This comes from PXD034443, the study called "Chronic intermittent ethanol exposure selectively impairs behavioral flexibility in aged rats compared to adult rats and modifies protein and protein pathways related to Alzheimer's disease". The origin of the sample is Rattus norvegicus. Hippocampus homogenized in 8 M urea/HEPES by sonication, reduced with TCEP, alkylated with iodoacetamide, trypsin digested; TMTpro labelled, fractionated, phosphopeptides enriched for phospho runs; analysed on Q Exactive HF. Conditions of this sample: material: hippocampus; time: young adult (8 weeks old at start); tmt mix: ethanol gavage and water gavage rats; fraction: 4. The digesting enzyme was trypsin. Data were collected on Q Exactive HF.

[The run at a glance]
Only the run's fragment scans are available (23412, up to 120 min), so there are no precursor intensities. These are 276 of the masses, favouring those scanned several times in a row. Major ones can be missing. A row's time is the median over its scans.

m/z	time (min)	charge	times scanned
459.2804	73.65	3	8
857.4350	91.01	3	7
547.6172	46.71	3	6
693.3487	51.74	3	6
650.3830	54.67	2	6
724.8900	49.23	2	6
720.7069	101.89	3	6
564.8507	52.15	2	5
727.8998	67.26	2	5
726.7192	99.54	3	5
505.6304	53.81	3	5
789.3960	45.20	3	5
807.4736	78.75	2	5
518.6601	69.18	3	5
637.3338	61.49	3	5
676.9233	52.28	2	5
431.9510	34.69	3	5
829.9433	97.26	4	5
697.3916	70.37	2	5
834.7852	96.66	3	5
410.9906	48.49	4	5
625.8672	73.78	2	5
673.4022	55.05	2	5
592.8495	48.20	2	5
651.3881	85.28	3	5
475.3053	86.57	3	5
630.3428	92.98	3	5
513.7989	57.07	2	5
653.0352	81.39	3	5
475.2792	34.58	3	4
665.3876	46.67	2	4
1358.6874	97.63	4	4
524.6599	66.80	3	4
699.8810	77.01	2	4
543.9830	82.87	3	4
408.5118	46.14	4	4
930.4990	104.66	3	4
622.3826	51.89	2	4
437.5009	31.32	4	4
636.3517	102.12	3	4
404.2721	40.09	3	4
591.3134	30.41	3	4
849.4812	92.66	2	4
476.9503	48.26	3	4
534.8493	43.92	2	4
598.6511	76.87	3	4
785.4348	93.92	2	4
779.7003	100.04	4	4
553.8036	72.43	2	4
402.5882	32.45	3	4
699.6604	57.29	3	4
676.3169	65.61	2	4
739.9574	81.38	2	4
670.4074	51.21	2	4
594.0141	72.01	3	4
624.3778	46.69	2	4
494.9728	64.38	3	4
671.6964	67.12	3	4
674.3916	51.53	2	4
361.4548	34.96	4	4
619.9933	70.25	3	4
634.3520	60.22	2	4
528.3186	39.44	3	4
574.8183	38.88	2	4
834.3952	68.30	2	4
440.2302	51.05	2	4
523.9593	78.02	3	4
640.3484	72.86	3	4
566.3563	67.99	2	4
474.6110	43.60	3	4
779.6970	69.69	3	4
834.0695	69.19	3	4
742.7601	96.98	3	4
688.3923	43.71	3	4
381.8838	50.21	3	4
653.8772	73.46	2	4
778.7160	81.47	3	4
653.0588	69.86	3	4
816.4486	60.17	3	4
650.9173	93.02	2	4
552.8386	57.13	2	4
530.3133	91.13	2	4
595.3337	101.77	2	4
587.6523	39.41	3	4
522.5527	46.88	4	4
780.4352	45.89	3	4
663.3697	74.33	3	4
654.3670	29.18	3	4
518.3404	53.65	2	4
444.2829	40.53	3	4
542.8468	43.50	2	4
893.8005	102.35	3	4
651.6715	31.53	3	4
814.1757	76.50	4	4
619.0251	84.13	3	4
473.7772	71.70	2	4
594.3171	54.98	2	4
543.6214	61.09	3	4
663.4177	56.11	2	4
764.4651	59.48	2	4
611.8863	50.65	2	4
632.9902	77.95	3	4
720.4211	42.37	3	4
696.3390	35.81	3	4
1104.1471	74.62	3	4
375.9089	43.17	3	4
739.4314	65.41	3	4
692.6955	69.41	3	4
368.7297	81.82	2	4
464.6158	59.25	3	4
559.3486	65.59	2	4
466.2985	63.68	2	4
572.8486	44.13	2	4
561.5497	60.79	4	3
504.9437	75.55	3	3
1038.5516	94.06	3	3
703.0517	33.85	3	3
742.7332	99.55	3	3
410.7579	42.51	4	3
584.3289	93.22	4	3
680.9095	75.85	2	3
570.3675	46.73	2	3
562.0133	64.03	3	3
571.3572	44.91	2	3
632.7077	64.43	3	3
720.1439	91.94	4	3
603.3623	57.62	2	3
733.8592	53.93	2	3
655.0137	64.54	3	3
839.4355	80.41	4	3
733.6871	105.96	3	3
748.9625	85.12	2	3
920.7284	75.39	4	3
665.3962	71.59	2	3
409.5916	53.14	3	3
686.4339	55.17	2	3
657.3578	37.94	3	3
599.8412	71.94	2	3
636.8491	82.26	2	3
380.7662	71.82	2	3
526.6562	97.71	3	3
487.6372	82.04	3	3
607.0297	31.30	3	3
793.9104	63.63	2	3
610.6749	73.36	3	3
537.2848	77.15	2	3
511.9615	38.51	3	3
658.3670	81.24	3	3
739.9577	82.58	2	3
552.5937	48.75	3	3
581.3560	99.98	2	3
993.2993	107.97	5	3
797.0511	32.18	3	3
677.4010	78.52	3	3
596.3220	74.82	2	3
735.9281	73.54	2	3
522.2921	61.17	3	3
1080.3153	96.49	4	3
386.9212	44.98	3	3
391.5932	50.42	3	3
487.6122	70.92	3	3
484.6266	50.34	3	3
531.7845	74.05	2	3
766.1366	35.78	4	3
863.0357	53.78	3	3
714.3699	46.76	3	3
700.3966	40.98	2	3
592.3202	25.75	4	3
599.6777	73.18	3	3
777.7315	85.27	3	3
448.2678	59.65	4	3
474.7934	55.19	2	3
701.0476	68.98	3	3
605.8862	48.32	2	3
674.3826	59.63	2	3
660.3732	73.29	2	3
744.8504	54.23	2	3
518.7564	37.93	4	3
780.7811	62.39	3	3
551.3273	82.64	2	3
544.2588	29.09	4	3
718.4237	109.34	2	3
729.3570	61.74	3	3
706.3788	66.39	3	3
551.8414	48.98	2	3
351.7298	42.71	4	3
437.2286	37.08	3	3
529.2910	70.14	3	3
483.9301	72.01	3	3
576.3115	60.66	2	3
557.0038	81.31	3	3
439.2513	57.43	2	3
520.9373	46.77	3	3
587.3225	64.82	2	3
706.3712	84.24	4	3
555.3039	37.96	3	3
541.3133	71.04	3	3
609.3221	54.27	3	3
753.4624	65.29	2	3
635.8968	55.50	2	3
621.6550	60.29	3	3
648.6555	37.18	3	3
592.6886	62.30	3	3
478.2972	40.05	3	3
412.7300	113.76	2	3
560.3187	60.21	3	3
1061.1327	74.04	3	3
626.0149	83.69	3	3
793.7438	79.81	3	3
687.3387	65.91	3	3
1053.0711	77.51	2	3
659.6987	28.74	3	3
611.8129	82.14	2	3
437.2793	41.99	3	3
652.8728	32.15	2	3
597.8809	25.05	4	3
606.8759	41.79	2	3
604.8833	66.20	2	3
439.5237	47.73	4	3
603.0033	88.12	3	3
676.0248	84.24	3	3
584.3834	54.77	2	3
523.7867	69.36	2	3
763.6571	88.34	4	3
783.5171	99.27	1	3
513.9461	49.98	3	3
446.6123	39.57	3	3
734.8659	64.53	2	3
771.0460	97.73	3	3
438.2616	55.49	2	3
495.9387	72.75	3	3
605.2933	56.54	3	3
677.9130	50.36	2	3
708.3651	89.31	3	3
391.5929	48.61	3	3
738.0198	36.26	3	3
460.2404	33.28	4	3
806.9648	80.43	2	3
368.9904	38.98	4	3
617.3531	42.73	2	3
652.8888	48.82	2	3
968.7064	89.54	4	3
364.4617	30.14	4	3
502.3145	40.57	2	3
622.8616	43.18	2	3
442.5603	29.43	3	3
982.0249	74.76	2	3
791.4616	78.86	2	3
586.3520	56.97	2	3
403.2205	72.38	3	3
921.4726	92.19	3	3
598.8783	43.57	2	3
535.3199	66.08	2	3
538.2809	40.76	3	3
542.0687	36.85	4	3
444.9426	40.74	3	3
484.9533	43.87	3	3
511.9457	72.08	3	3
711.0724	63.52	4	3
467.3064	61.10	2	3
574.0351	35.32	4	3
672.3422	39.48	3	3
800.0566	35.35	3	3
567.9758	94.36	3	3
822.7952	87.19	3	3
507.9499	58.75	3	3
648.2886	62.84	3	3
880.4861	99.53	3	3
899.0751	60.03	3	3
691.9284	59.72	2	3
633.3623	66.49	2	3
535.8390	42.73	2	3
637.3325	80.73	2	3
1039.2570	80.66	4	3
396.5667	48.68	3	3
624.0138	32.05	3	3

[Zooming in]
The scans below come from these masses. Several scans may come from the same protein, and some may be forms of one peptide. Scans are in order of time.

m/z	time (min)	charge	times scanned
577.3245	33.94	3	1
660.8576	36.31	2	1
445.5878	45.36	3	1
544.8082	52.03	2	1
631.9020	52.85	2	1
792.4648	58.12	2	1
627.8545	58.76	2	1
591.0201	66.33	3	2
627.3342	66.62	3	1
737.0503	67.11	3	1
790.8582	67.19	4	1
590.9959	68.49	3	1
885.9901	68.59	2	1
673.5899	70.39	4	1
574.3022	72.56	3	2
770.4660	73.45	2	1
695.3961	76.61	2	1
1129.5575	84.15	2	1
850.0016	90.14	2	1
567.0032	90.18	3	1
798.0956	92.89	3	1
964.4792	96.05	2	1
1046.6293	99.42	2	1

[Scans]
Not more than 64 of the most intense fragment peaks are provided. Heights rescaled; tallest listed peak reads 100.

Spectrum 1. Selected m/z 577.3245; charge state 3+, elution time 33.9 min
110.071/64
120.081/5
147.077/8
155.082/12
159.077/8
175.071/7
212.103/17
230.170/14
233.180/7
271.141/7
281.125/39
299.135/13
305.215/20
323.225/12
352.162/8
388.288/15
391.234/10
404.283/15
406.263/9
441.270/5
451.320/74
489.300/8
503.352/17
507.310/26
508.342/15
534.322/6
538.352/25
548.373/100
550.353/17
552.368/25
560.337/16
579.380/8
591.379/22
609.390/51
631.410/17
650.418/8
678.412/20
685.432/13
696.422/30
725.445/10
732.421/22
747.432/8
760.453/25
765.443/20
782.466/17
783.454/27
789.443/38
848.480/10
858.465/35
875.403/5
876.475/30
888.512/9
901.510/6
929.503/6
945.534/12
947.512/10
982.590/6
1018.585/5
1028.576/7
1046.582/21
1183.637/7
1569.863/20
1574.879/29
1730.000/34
Candidates, best first:
1) [+304.2071]-TTAPGGSASSGTK[+304.2071] - high, 99%
From: Cytoskeleton-associated protein 5 (Ckap5, A0A8I6ALB1)
Annotated peaks: y1+ (451.320) | y2+ (552.368) | y3+ (609.390) | y4+ (696.422) | y5+ (783.454) | b1+ (406.263) | b2+ (507.310) | b5+ (732.421) | b6+ (789.443) | b7+ (876.475) | b8+ (947.512) | y3-H2O+ (591.379) | y4-H2O+ (678.412) | y5-H2O+ (765.443) | b2-H2O+ (489.300) | b3-H2O+ (560.337) | b7-H2O+ (858.465) | b8-H2O+ (929.503) | a3+ (550.353) | a7+ (848.480) | int(SS-CO) (147.077) | int(PG) (155.082) | int(SA) (159.077) | int(SS) (175.071) | int(PGG) (212.103) | int(PGGS) (299.135) | intact tag (305.215)

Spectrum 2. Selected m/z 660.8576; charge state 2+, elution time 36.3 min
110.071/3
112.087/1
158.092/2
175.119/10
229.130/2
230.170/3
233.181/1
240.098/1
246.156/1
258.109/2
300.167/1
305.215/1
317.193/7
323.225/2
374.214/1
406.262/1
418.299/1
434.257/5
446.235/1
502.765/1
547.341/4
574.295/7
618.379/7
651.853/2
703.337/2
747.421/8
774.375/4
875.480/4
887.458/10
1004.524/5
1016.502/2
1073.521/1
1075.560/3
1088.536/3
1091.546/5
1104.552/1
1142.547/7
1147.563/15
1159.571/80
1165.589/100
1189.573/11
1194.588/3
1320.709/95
Candidates, best first:
1) [+304.2071]-ELAEQEAAR - high, 99%
From: Plectin (Plec, P30427)
Annotated peaks: y1+ (175.119) | y2+ (246.156) | y3+ (317.193) | y4+ (446.235) | y5+ (574.295) | y6+ (703.337) | y7+ (774.375) | y8+ (887.458) | b1+ (434.257) | b2+ (547.341) | b3+ (618.379) | b4+ (747.421) | b5+ (875.480) | b6+ (1004.524) | b7+ (1075.560) | y1-NH3+ (158.092) | y2-NH3+ (229.130) | y3-NH3+ (300.167) | a1+ (406.262) | p-H2O++ (651.853) | p+ (1320.709) | imm(R-NH3) (112.087) | intact tag (305.215)

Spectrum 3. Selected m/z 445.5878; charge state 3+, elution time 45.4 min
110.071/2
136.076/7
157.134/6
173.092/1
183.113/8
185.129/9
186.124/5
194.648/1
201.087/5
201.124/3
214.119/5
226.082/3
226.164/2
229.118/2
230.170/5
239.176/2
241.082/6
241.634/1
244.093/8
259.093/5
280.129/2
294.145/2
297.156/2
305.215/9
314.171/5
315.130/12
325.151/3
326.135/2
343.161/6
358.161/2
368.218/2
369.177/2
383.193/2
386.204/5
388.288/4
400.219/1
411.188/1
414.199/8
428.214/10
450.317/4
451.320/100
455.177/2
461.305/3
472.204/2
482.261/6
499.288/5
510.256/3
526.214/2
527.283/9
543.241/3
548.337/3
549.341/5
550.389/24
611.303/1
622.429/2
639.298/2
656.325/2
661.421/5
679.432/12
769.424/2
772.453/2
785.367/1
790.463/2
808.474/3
Candidates, best first:
1) IAENVEEVK[+304.2071] - high, 99%
From: Syntaxin-1A (Stx1a, P32851)
Annotated peaks: y1+ (451.320) | y1++ (226.164) | y2+ (550.389) | y3+ (679.432) | y4+ (808.474) | b2+ (185.129) | b3+ (314.171) | b4+ (428.214) | b5+ (527.283) | b6+ (656.325) | b7+ (785.367) | y3-H2O+ (661.421) | y4-H2O+ (790.463) | b4-NH3+ (411.188) | b5-NH3+ (510.256) | b6-NH3+ (639.298) | a2+ (157.134) | a4+ (400.219) | a5+ (499.288) | int(AE-CO) (173.092) | int(NV-CO) (186.124) | int(AE) (201.087) | int(VE-CO) (201.124) | int(NV) (214.119) | int(EN-H2O) (226.082) | int(VE) (229.118) | int(EE-H2O) (241.082) | int(EN) (244.093) | int(EE) (259.093) | int(AEN) (315.130) | int(ENV-H2O) (325.151) | int(ENV) (343.161) | int(VEE) (358.161) | int(AENV) (414.199) | int(ENVE) (472.204) | intact tag (305.215)

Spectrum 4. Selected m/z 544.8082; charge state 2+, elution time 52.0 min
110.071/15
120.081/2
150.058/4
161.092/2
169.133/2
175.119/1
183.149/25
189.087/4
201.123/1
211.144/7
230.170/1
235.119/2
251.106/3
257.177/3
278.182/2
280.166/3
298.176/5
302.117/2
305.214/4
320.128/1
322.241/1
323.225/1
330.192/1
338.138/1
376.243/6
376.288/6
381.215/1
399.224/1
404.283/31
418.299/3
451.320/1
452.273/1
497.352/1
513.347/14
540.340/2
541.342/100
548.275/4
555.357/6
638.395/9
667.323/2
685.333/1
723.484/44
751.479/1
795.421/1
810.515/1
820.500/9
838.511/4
Candidates, best first:
1) [+304.2071]-VHPISTM - high, 99%
From: L-lactate dehydrogenase A chain (Ldha, P04642)
Annotated peaks: y1+ (150.058) | y2+ (251.106) | y3+ (338.138) | y5+ (548.275) | y6+ (685.333) | b1+ (404.283) | b2+ (541.342) | b3+ (638.395) | b4+ (751.479) | b4++ (376.243) | b5+ (838.511) | y3-H2O+ (320.128) | y6-H2O+ (667.323) | b5-H2O+ (820.500) | a1+ (376.288) | a2+ (513.347) | a4+ (723.484) | a5+ (810.515) | int(ST-CO) (161.092) | int(PI-CO) (183.149) | int(ST) (189.087) | int(IS) (201.123) | int(PI) (211.144) | int(HP) (235.119) | int(PIS-H2O) (280.166) | int(PIS) (298.176) | int(PIST) (399.224) | imm(H) (110.071) | intact tag (305.214)

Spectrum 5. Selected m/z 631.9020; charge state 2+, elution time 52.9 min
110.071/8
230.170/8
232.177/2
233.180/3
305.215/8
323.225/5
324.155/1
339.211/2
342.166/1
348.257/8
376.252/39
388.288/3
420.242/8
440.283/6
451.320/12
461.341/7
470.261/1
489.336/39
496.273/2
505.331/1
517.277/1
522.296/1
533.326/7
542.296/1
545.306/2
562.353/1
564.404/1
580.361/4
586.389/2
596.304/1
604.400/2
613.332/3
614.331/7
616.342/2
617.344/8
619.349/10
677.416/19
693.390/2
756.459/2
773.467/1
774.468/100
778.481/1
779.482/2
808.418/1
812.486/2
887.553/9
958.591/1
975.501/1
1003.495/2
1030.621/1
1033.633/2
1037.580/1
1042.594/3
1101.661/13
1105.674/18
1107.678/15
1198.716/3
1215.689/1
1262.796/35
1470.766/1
Candidates, best first: no confident match

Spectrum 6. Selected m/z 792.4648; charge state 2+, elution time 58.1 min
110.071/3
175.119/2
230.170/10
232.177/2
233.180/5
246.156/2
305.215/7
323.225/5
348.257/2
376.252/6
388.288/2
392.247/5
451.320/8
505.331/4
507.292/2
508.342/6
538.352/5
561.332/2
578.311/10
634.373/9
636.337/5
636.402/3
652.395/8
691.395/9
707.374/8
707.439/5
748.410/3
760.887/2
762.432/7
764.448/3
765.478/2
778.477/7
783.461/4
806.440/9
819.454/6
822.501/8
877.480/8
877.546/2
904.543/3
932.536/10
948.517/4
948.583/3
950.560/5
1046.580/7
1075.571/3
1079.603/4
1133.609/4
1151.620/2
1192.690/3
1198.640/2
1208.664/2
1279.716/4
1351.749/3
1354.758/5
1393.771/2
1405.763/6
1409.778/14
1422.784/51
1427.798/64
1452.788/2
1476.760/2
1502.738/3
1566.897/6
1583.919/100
Candidates, best first:
1) [+304.2071]-SLEQGLNSK[+304.2071] - high, 99%
From: Pleckstrin homology domain-containing family D member 1 (Plekhd1, B1WBU8)
Annotated peaks: y1+ (451.320) | y2+ (538.352) | y3+ (652.395) | y4+ (765.478) | y5+ (822.501) | y6+ (950.560) | y7+ (1079.603) | y8+ (1192.690) | b1+ (392.247) | b2+ (505.331) | b3+ (634.373) | b4+ (762.432) | b5+ (819.454) | b6+ (932.536) | b7+ (1046.580) | b8+ (1133.609) | a6+ (904.543) | p-H2O++ (783.461) | p+ (1583.919) | intact tag (305.215)

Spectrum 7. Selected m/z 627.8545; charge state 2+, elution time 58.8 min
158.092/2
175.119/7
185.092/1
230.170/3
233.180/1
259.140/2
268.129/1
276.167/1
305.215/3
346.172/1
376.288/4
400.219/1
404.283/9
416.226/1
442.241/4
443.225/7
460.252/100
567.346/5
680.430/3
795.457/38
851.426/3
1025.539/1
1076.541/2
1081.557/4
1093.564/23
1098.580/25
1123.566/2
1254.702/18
Candidates, best first:
1) [+304.2071]-VYLDPSTR - high, 99%
From: Plectin (Plec, P30427)
Annotated peaks: y1+ (175.119) | y2+ (276.167) | y4+ (460.252) | y7+ (851.426) | b1+ (404.283) | b2+ (567.346) | b3+ (680.430) | b4+ (795.457) | y1-NH3+ (158.092) | y2-NH3+ (259.140) | y3-NH3+ (346.172) | y4-H2O+ (442.241) | y4-NH3+ (443.225) | a1+ (376.288) | p+ (1254.702) | int(PS) (185.092) | intact tag (305.215)

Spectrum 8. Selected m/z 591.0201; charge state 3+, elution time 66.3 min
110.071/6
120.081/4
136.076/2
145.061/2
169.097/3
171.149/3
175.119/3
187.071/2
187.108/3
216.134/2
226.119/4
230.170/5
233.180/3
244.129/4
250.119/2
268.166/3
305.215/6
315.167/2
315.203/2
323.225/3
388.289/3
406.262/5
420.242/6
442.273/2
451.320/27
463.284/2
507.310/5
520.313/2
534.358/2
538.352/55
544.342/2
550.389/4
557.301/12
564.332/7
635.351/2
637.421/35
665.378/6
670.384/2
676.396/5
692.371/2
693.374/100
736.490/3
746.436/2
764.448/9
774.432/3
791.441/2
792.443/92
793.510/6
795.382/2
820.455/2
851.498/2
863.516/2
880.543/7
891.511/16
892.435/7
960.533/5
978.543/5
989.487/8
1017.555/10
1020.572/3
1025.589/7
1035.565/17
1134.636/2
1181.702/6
Candidates, best first:
1) [+304.2071]-TTGEVVSGVVSK[+304.2071] - high, 99%
From: Cytoskeleton-associated protein 5 (Ckap5, A0A8I6ALB1)
Annotated peaks: y1+ (451.320) | y2+ (538.352) | y3+ (637.421) | y4+ (736.490) | y5+ (793.510) | y6+ (880.543) | b1+ (406.262) | b2+ (507.310) | b3+ (564.332) | b4+ (693.374) | b5+ (792.443) | b6+ (891.511) | b7+ (978.543) | b8+ (1035.565) | b9+ (1134.636) | y6-NH3+ (863.516) | b5-H2O+ (774.432) | b7-H2O+ (960.533) | b8-H2O+ (1017.555) | a4+ (665.378) | a5+ (764.448) | int(SG) (145.061) | int(VS-H2O) (169.097) | int(GE) (187.071) | int(VS) (187.108) | int(VSG-H2O) (226.119) | int(VSG) (244.129) | intact tag (305.215)
Likely co-fragmented peptide: [+304.2071]-DHILPPC[+57.0215]SIYPR/3 at m/z 591.32, with y1+ (175.119) | b2+ (557.301) | y5+ (635.351) | b3+ (670.384) | y6+ (795.382) | y7+ (892.435) | y8+ (989.487)

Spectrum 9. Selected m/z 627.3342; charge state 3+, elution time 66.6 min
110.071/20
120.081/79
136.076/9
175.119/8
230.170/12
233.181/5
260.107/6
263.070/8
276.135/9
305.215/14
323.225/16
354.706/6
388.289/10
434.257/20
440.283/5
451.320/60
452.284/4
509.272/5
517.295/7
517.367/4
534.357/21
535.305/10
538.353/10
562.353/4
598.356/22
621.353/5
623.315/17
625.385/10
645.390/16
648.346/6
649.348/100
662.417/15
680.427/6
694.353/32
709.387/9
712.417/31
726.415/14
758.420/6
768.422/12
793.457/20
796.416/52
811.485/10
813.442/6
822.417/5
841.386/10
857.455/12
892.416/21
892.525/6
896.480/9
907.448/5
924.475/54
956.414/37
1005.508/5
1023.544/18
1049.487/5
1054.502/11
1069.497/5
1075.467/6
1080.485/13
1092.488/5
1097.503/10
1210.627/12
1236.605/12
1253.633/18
Candidates, best first:
1) [+304.2071]-ETNFQVMQM[+15.9949]K[+304.2071] - high, 99%
From: Cytoskeleton-associated protein 5 (Ckap5, A0A8I6ALB1)
Annotated peaks: y1+ (451.320) | y2+ (598.356) | y3+ (726.415) | y4+ (857.455) | b1+ (434.257) | b2+ (535.305) | b3+ (649.348) | b4+ (796.416) | b5+ (924.475) | b6+ (1023.544) | y2-CH4SO+ (534.357) | y3-CH4SO+ (662.417) | y3-NH3+ (709.387) | y4-CH4SO+ (793.457) | y5-CH4SO+ (892.525) | b2-H2O+ (517.295) | b5-NH3+ (907.448) | a3+ (621.353) | a4+ (768.422) | a5+ (896.480) | int(MQ) (260.107) | int(FQ) (276.135) | imm(F) (120.081) | intact tag (305.215)

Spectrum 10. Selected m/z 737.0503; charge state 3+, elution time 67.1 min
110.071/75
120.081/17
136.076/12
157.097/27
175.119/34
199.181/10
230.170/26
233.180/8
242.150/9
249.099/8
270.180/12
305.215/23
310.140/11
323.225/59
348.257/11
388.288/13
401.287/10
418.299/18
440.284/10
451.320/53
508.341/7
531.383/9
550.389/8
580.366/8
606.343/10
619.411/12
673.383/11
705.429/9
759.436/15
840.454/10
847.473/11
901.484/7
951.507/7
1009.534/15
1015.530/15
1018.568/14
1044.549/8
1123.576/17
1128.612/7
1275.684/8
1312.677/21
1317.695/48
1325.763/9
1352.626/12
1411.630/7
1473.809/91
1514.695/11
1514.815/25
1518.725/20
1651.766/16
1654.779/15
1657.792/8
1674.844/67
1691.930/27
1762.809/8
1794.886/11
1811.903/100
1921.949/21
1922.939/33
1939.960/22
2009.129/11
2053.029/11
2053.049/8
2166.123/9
Candidates, best first: unidentified

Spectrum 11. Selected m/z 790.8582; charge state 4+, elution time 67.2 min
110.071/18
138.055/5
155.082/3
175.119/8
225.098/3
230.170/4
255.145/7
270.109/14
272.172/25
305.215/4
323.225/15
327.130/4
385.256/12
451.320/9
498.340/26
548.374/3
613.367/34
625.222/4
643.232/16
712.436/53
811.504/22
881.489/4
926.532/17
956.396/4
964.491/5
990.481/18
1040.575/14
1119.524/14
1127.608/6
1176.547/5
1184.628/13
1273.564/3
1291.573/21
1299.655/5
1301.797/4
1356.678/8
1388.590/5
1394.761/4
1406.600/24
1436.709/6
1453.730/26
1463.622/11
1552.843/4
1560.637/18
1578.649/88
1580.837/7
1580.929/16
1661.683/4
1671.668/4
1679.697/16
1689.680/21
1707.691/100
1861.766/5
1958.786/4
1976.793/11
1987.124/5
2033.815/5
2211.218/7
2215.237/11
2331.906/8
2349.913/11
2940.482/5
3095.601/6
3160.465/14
Candidates, best first:
1) [+304.2071]-HSTSGTDEGDDGDEPGDGSNDVVDLLPR - high, 99%
From: Cytoskeleton-associated protein 5 (Ckap5, A0A8I6ALB1)
Annotated peaks: y1+ (175.119) | y2+ (272.172) | y3+ (385.256) | y4+ (498.340) | y5+ (613.367) | y6+ (712.436) | y7+ (811.504) | y8+ (926.532) | y9+ (1040.575) | y10+ (1127.608) | y11+ (1184.628) | y12+ (1299.655) | y13+ (1356.678) | y14+ (1453.730) | b7+ (990.481) | b8+ (1119.524) | b9+ (1176.547) | b10+ (1291.573) | b11+ (1406.600) | b12+ (1463.622) | b13+ (1578.649) | b14+ (1707.691) | b16+ (1861.766) | b17+ (1976.793) | b18+ (2033.815) | b21+ (2349.913) | b25++ (1388.590) | y2-NH3+ (255.145) | y14-NH3+ (1436.709) | b10-H2O+ (1273.564) | b13-H2O+ (1560.637) | b14-H2O+ (1689.680) | b17-H2O+ (1958.786) | b21-H2O+ (2331.906) | a14+ (1679.697) | int(PG) (155.082) | int(PGD) (270.109) | int(PGDG) (327.130) | imm(H) (110.071) | intact tag (305.215)

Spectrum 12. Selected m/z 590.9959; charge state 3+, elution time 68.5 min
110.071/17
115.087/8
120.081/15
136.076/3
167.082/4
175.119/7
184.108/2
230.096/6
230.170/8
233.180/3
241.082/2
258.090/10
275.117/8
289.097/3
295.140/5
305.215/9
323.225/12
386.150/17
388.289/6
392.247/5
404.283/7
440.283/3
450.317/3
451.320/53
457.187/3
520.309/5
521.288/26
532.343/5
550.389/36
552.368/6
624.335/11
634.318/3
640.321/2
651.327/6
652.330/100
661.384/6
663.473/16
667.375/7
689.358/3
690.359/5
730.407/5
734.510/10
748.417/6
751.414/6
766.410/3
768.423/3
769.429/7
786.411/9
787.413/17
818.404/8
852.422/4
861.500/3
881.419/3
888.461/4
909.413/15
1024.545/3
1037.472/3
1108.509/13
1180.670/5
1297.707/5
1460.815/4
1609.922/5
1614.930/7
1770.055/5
Candidates, best first:
1) [+304.2071]-SEMPC[+57.0215]QALVK[+304.2071] - high, 99%
From: Cytoskeleton-associated protein 5 (Ckap5, A0A8I6ALB1)
Annotated peaks: y1+ (451.320) | y2+ (550.389) | y3+ (663.473) | y4+ (734.510) | b1+ (392.247) | b2+ (521.288) | b3+ (652.330) | b5+ (909.413) | b6+ (1037.472) | b7+ (1108.509) | b3-H2O+ (634.318) | a3+ (624.335) | a5+ (881.419) | int(PC[+57.0215]-CO) (230.096) | int(PC[+57.0215]) (258.090) | int(C[+57.0215]Q) (289.097) | int(PC[+57.0215]Q) (386.150) | int(PC[+57.0215]QA) (457.187) | intact tag (305.215)
Likely co-fragmented peptide: [+304.2071]-SQFTITPGSEQIR/3 at m/z 589.99, with y1+ (175.119) | b2+ (520.309) | b3+ (667.375) | y6+ (689.358) | b4+ (768.423) | y7+ (786.411)

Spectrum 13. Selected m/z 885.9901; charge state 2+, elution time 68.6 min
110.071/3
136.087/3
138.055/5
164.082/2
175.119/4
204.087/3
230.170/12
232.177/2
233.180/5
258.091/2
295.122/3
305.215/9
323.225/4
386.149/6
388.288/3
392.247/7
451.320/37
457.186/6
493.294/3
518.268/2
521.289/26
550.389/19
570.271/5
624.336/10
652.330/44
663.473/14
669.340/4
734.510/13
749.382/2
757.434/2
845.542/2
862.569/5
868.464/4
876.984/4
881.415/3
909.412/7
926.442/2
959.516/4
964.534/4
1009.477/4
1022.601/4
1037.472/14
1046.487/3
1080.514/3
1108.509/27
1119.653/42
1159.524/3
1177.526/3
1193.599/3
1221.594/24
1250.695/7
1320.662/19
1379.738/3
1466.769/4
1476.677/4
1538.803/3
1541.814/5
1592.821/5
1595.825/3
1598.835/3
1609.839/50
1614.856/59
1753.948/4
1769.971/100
Same neutral mass as scan 12, at another charge and at about the same time. Recurring here: scan 12's b3+, b5+, b6+, b7+, y1+, y2+, y3+ and y4+.
Candidates, best first:
1) [+304.2071]-SEMPC[+57.0215]QALVK[+304.2071] - high, 99%
From: Cytoskeleton-associated protein 5 (Ckap5, A0A8I6ALB1)
Annotated peaks: y1+ (451.320) | y2+ (550.389) | y3+ (663.473) | y4+ (734.510) | y5+ (862.569) | y6+ (1022.601) | y7+ (1119.653) | y8+ (1250.695) | y9+ (1379.738) | b1+ (392.247) | b2+ (521.289) | b3+ (652.330) | b4+ (749.382) | b5+ (909.412) | b6+ (1037.472) | b7+ (1108.509) | b8+ (1221.594) | b9+ (1320.662) | y5-NH3+ (845.542) | a2+ (493.294) | a3+ (624.336) | a5+ (881.415) | a6+ (1009.477) | a7+ (1080.514) | a8+ (1193.599) | p-H2O++ (876.984) | int(PC[+57.0215]) (258.091) | int(PC[+57.0215]Q) (386.149) | int(PC[+57.0215]QA) (457.186) | int(PC[+57.0215]QAL) (570.271) | int(PC[+57.0215]QALV) (669.340) | intact tag (305.215)

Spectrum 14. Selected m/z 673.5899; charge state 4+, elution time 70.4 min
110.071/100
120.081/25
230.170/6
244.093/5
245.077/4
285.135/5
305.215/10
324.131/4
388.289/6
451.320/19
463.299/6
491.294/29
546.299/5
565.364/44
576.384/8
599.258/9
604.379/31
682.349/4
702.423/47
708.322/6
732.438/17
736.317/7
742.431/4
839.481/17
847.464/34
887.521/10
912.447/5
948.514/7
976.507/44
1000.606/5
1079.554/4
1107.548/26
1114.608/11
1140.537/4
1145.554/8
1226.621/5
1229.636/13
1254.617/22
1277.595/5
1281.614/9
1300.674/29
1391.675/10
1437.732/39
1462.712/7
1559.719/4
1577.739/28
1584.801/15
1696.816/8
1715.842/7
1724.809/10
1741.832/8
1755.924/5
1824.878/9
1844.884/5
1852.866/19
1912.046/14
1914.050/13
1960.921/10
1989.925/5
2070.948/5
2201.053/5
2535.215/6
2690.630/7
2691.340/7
Candidates, best first:
1) [+304.2071]-WLQDEMFHADFQHHNK[+304.2071] - high, 99%
From: Cytoskeleton-associated protein 5 (Ckap5, A0A8I6ALB1)
Annotated peaks: y1+ (451.320) | y2+ (565.364) | y3+ (702.423) | y4+ (839.481) | y6+ (1114.608) | y7+ (1229.636) | y8+ (1300.674) | y9+ (1437.732) | y10+ (1584.801) | y11+ (1715.842) | y12+ (1844.884) | y15+ (2201.053) | b1+ (491.294) | b2+ (604.379) | b3+ (732.438) | b4+ (847.464) | b5+ (976.507) | b6+ (1107.548) | b7+ (1254.617) | b8+ (1391.675) | b9+ (1462.712) | b10+ (1577.739) | b11+ (1724.809) | b12+ (1852.866) | b13+ (1989.925) | y14-NH3+ (2070.948) | b10-H2O+ (1559.719) | a1+ (463.299) | a2+ (576.384) | a5+ (948.514) | a6+ (1079.554) | a7+ (1226.621) | a11+ (1696.816) | a12+ (1824.878) | p+ (2691.340) | int(QD) (244.093) | int(DE) (245.077) | int(FH) (285.135) | int(HAD) (324.131) | imm(H) (110.071) | imm(F) (120.081) | intact tag (305.215)

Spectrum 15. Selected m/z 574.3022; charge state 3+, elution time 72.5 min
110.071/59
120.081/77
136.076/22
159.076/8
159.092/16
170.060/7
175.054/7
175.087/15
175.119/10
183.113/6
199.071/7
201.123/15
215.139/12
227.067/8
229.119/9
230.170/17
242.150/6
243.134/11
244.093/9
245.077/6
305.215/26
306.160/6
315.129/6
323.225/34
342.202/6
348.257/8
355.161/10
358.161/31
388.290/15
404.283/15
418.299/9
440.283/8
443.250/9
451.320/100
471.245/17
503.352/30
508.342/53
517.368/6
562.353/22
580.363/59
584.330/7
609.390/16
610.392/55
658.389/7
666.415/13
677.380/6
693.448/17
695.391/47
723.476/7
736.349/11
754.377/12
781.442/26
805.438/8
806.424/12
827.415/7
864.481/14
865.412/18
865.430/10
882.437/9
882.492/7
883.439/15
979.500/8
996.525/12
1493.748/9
Candidates, best first:
1) LEDLLQDAQDEK[+304.2071] - high, 99%
From: Plectin (Plec, P30427)
Annotated peaks: y1+ (451.320) | y2+ (580.363) | y3+ (695.391) | b2+ (243.134) | b3+ (358.161) | b4+ (471.245) | b5+ (584.330) | b7+ (827.415) | y2-H2O+ (562.353) | y3-H2O+ (677.380) | y4-H2O+ (805.438) | y4-NH3+ (806.424) | a2+ (215.139) | a4+ (443.250) | int(QDA) (315.129) | int(DLL) (342.202) | intact tag (305.215)

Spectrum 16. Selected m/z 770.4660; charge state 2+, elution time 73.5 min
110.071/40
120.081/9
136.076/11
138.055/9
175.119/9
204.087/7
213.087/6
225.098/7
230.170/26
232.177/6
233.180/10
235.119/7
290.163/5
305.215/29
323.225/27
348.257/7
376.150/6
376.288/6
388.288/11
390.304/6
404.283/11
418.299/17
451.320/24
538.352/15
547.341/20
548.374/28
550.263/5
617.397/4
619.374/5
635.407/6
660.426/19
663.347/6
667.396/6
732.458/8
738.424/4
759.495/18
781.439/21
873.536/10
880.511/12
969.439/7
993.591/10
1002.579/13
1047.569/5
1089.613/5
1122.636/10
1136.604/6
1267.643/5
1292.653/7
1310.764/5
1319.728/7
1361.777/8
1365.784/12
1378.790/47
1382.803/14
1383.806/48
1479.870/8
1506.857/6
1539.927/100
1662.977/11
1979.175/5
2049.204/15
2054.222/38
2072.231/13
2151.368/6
Candidates, best first:
1) [+304.2071]-LELVNESK[+304.2071] - high, 99%
From: RCG37259 (Nrsn2, F7F9Q0)
Annotated peaks: y1+ (451.320) | y2+ (538.352) | y3+ (667.396) | y4+ (781.439) | y5+ (880.511) | y6+ (993.591) | y7+ (1122.636) | b1+ (418.299) | b2+ (547.341) | b3+ (660.426) | b4+ (759.495) | b5+ (873.536) | b6+ (1002.579) | b7+ (1089.613) | a1+ (390.304) | p+ (1539.927) | intact tag (305.215)

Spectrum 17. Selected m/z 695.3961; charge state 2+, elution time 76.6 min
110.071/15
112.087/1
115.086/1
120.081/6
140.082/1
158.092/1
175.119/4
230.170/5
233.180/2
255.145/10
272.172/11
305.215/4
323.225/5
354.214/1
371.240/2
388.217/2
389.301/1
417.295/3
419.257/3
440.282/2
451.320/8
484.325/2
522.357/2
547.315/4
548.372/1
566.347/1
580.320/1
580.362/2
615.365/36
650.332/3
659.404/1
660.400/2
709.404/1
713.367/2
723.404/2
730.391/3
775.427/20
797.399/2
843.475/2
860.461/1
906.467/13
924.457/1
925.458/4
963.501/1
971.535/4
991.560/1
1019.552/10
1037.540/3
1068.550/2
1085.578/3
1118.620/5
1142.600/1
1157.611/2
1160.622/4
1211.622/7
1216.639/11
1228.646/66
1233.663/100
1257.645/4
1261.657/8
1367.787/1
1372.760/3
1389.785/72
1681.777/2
Candidates, best first:
1) [+304.2071]-NQIDMLVPR - high, 99%
From: Mitofusin-2 (Mfn2, Q8R500)
Annotated peaks: y1+ (175.119) | y2+ (272.172) | y3+ (371.240) | y4+ (484.325) | y5+ (615.365) | y6+ (730.391) | y7+ (843.475) | y8+ (971.535) | b1+ (419.257) | b2+ (547.315) | b3+ (660.400) | b4+ (775.427) | b5+ (906.467) | b6+ (1019.552) | b7+ (1118.620) | y1-NH3+ (158.092) | y2-NH3+ (255.145) | y3-NH3+ (354.214) | y6-NH3+ (713.367) | a6+ (991.560) | p+ (1389.785) | imm(R-NH3) (112.087) | intact tag (305.215)

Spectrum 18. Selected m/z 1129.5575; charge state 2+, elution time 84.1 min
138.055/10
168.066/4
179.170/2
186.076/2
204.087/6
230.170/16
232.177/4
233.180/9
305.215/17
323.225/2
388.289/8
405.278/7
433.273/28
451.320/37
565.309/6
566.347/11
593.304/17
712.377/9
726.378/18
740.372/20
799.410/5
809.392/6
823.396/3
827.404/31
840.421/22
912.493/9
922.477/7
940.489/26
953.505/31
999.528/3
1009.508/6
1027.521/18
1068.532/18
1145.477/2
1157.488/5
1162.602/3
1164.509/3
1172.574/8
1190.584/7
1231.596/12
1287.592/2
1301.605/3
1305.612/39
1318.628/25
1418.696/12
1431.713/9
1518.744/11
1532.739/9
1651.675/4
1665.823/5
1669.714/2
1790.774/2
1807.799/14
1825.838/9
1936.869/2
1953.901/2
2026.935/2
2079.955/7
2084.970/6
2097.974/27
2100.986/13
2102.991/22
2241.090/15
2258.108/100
Candidates, best first:
1) [+304.2071]-QC[+57.0215]FSLSYDLNC[+57.0215]DK[+304.2071] - high, 99%
From: Mitofusin-2 (Mfn2, Q8R500)
Annotated peaks: y1+ (451.320) | y2+ (566.347) | y3+ (726.378) | y4+ (840.421) | y5+ (953.505) | y6+ (1068.532) | y7+ (1231.596) | y8+ (1318.628) | y9+ (1431.713) | y10+ (1518.744) | y11+ (1665.823) | y12+ (1825.838) | b1+ (433.273) | b2+ (593.304) | b3+ (740.372) | b4+ (827.404) | b5+ (940.489) | b6+ (1027.521) | b7+ (1190.584) | b8+ (1305.612) | b9+ (1418.696) | b10+ (1532.739) | b12+ (1807.799) | y4-NH3+ (823.396) | y8-NH3+ (1301.605) | b4-H2O+ (809.392) | b5-H2O+ (922.477) | b6-H2O+ (1009.508) | b7-H2O+ (1172.574) | b8-H2O+ (1287.592) | b12-NH3+ (1790.774) | a1+ (405.278) | a2+ (565.309) | a3+ (712.377) | a4+ (799.410) | a5+ (912.493) | a6+ (999.528) | p+ (2258.108) | intact tag (305.215)

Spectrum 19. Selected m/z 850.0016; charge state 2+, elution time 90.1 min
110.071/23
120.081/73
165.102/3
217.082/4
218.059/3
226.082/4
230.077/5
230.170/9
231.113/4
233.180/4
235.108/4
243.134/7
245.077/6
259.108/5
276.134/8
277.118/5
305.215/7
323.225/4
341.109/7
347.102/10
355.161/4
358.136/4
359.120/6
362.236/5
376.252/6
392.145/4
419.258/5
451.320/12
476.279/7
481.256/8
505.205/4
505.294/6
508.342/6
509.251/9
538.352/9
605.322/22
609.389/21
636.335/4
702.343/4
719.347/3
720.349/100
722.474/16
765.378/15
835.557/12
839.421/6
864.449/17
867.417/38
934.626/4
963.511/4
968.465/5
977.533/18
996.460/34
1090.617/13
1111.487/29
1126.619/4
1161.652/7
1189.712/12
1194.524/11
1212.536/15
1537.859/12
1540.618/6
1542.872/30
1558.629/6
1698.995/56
Candidates, best first:
1) [+304.2071]-AEMEVLLASK[+304.2071] - high, 99%
From: Plectin (Plec, P30427)
Annotated peaks: y1+ (451.320) | y2+ (538.352) | y3+ (609.389) | y4+ (722.474) | y5+ (835.557) | y6+ (934.626) | b1+ (376.252) | b2+ (505.294) | b3+ (636.335) | b4+ (765.378) | b5+ (864.449) | b6+ (977.533) | b7+ (1090.617) | b8+ (1161.652) | p+ (1698.995) | intact tag (305.215)

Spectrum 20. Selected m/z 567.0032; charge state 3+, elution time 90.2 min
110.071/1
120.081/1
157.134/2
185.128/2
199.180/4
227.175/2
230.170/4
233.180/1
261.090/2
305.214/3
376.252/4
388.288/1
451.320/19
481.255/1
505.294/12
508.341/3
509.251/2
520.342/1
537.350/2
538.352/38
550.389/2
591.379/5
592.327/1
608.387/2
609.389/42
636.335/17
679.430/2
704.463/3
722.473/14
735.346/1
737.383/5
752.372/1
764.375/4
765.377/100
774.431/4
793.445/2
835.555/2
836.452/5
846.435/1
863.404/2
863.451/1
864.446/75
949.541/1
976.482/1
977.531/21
The same neutral mass as scan 19, in a different charge state and at about the same time. Recurring here: scan 19's b4+, b5+, b6+, y1+, y2+, y3+, y4+ and y5+.
Candidates, best first:
1) [+304.2071]-AEMEVLLASK[+304.2071] - high, 99%
From: Plectin (Plec, P30427)
Annotated peaks: y1+ (451.320) | y2+ (538.352) | y3+ (609.389) | y4+ (722.473) | y5+ (835.555) | b1+ (376.252) | b2+ (505.294) | b3+ (636.335) | b4+ (765.377) | b5+ (864.446) | b6+ (977.531) | y2-H2O+ (520.342) | y3-H2O+ (591.379) | y4-H2O+ (704.463) | b5-H2O+ (846.435) | a4+ (737.383) | a5+ (836.452) | a6+ (949.541) | int(LA-CO) (157.134) | int(LA) (185.128) | int(LL-CO) (199.180) | int(LL) (227.175) | int(EM) (261.090) | intact tag (305.214)

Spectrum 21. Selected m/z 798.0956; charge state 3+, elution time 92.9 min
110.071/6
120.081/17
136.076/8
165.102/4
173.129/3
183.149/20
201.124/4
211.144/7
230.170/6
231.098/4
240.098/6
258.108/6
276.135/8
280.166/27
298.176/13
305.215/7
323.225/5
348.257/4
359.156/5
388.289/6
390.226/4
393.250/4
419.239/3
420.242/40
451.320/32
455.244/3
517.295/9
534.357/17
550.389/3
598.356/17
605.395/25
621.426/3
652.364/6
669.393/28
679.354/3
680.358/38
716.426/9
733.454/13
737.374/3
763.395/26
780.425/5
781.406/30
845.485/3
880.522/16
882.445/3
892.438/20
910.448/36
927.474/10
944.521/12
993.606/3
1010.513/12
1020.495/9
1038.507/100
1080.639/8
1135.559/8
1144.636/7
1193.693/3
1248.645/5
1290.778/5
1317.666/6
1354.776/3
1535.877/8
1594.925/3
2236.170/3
Candidates, best first:
1) [+304.2071]-DPYTEQPISLFQAM[+15.9949]K[+304.2071] - high, 99%
From: Plectin (Plec, P30427)
Annotated peaks: y1+ (451.320) | y2+ (598.356) | y3+ (669.393) | y5+ (944.521) | y7+ (1144.636) | y9+ (1354.776) | b1+ (420.242) | b2+ (517.295) | b3+ (680.358) | b4+ (781.406) | b5+ (910.448) | b6+ (1038.507) | b7+ (1135.559) | b8+ (1248.645) | y2-CH4SO+ (534.357) | y3-CH4SO+ (605.395) | y4-CH4SO+ (733.454) | y4-NH3+ (780.425) | y5-CH4SO+ (880.522) | y6-CH4SO+ (993.606) | y7-CH4SO+ (1080.639) | y9-CH4SO+ (1290.778) | b4-H2O+ (763.395) | b5-H2O+ (892.438) | b6-H2O+ (1020.495) | b9-H2O+ (1317.666) | a3+ (652.364) | a6+ (1010.513) | int(IS-CO) (173.129) | int(PI-CO) (183.149) | int(IS) (201.124) | int(PI) (211.144) | int(TE) (231.098) | int(EQ-H2O) (240.098) | int(EQ) (258.108) | int(FQ) (276.135) | int(PIS-H2O) (280.166) | int(PIS) (298.176) | int(TEQ) (359.156) | imm(F) (120.081) | imm(Y) (136.076) | intact tag (305.215)

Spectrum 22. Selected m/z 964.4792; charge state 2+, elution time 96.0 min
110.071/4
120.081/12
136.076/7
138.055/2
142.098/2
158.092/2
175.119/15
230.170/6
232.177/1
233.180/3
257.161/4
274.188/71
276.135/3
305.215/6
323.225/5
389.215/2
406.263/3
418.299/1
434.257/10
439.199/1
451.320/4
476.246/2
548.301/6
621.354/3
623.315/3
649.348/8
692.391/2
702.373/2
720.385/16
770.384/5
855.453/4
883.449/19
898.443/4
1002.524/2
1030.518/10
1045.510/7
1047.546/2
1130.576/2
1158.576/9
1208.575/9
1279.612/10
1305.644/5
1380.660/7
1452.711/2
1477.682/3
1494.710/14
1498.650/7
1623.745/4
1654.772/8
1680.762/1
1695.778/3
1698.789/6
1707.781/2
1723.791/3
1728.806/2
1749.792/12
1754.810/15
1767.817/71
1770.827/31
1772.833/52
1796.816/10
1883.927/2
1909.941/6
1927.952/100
Candidates, best first:
1) [+304.2071]-ENTAYFQFFSDVR - high, 99%
From: Plectin (Plec, P30427)
Annotated peaks: y1+ (175.119) | y2+ (274.188) | y3+ (389.215) | y4+ (476.246) | y5+ (623.315) | y6+ (770.384) | y7+ (898.443) | y8+ (1045.510) | y9+ (1208.575) | y10+ (1279.612) | y11+ (1380.660) | y12+ (1494.710) | b1+ (434.257) | b2+ (548.301) | b3+ (649.348) | b4+ (720.385) | b5+ (883.449) | b6+ (1030.518) | b7+ (1158.576) | b8+ (1305.644) | b9+ (1452.711) | b11+ (1654.772) | y1-NH3+ (158.092) | y2-NH3+ (257.161) | y12-NH3+ (1477.682) | b4-H2O+ (702.373) | a1+ (406.263) | a3+ (621.354) | a4+ (692.391) | a5+ (855.453) | a6+ (1002.524) | a7+ (1130.576) | p+ (1927.952) | int(FQ) (276.135) | int(YFQ) (439.199) | imm(F) (120.081) | imm(Y) (136.076) | intact tag (305.215)

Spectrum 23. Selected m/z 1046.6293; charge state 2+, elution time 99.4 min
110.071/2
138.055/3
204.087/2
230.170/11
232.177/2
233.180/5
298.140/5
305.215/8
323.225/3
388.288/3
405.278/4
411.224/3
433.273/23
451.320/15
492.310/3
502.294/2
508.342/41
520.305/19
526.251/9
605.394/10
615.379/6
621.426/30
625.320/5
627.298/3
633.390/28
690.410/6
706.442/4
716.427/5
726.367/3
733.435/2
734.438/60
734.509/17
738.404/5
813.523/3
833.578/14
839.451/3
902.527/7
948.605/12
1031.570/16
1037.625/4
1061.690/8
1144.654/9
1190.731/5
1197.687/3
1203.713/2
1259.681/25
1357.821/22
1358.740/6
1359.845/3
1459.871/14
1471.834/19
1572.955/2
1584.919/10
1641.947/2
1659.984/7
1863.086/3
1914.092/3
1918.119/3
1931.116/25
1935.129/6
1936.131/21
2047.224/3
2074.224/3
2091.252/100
Candidates, best first:
1) [+304.2071]-QSITPAEIDVIIGK[+304.2071] - high, 99%
From: Profilin-2 (Pfn2, Q9EPC6)
Annotated peaks: y1+ (451.320) | y2+ (508.342) | y3+ (621.426) | y4+ (734.509) | y5+ (833.578) | y6+ (948.605) | y7+ (1061.690) | y8+ (1190.731) | y11+ (1459.871) | y12+ (1572.955) | y13+ (1659.984) | b1+ (433.273) | b2+ (520.305) | b3+ (633.390) | b4+ (734.438) | b6+ (902.527) | b7+ (1031.570) | b8+ (1144.654) | b9+ (1259.681) | b10+ (1358.740) | b11+ (1471.834) | b12+ (1584.919) | b13+ (1641.947) | b2-H2O+ (502.294) | b3-H2O+ (615.379) | b4-H2O+ (716.427) | a1+ (405.278) | a2+ (492.310) | a3+ (605.394) | a4+ (706.442) | p-H2O++ (1037.625) | int(PAE) (298.140) | int(PAEI) (411.224) | int(PAEID) (526.251) | int(PAEIDV) (625.320) | intact tag (305.215)

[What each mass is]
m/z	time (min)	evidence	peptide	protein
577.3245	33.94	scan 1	[+304.2071]-TTAPGGSASSGTK[+304.2071]	Ckap5
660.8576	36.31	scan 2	[+304.2071]-ELAEQEAAR	Plec
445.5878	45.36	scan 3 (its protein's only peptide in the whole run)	IAENVEEVK[+304.2071]	Stx1a (rests on one peptide)
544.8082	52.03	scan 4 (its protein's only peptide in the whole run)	[+304.2071]-VHPISTM	Ldha (rests on one peptide)
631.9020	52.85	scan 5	unknown	-
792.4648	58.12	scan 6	[+304.2071]-SLEQGLNSK[+304.2071]	Plekhd1
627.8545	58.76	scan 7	[+304.2071]-VYLDPSTR	Plec
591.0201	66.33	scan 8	[+304.2071]-TTGEVVSGVVSK[+304.2071]	Ckap5
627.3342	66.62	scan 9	[+304.2071]-ETNFQVMQM[+15.9949]K[+304.2071]	Ckap5
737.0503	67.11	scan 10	unknown	-
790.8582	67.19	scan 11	[+304.2071]-HSTSGTDEGDDGDEPGDGSNDVVDLLPR	Ckap5
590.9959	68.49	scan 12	[+304.2071]-SEMPC[+57.0215]QALVK[+304.2071]	Ckap5
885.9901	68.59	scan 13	[+304.2071]-SEMPC[+57.0215]QALVK[+304.2071]	Ckap5
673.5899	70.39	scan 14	[+304.2071]-WLQDEMFHADFQHHNK[+304.2071]	Ckap5
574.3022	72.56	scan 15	LEDLLQDAQDEK[+304.2071]	Plec
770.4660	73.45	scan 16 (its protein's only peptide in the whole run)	[+304.2071]-LELVNESK[+304.2071]	Nrsn2 (rests on one peptide)
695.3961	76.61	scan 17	[+304.2071]-NQIDMLVPR	Mfn2
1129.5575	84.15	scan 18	[+304.2071]-QC[+57.0215]FSLSYDLNC[+57.0215]DK[+304.2071]	Mfn2
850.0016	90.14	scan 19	[+304.2071]-AEMEVLLASK[+304.2071]	Plec
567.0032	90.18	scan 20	[+304.2071]-AEMEVLLASK[+304.2071]	Plec
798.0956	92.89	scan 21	[+304.2071]-DPYTEQPISLFQAM[+15.9949]K[+304.2071]	Plec
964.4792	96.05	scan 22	[+304.2071]-ENTAYFQFFSDVR	Plec
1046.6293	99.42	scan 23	[+304.2071]-QSITPAEIDVIIGK[+304.2071]	Pfn2

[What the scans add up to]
- Scans 1, 8, 9, 11, 12, 13 and 14: 6 peptides of Cytoskeleton-associated protein 5 (Ckap5, A0A8I6ALB1). These scans cover residues 85-96, 560-572, 633-642, 652-661, 827-854 and 1207-1222 of its 2040 residues.
- Scans 2, 7, 15, 19, 20, 21 and 22: 6 peptides of Plectin (Plec, P30427). These scans cover residues 860-872, 900-911, 1902-1911, 2103-2111, 3320-3327 and 3913-3927 of its 4687 residues.
- Scans 17 and 18: 2 peptides of Mitofusin-2 (Mfn2, Q8R500). These scans cover residues 511-532 of its 757 residues.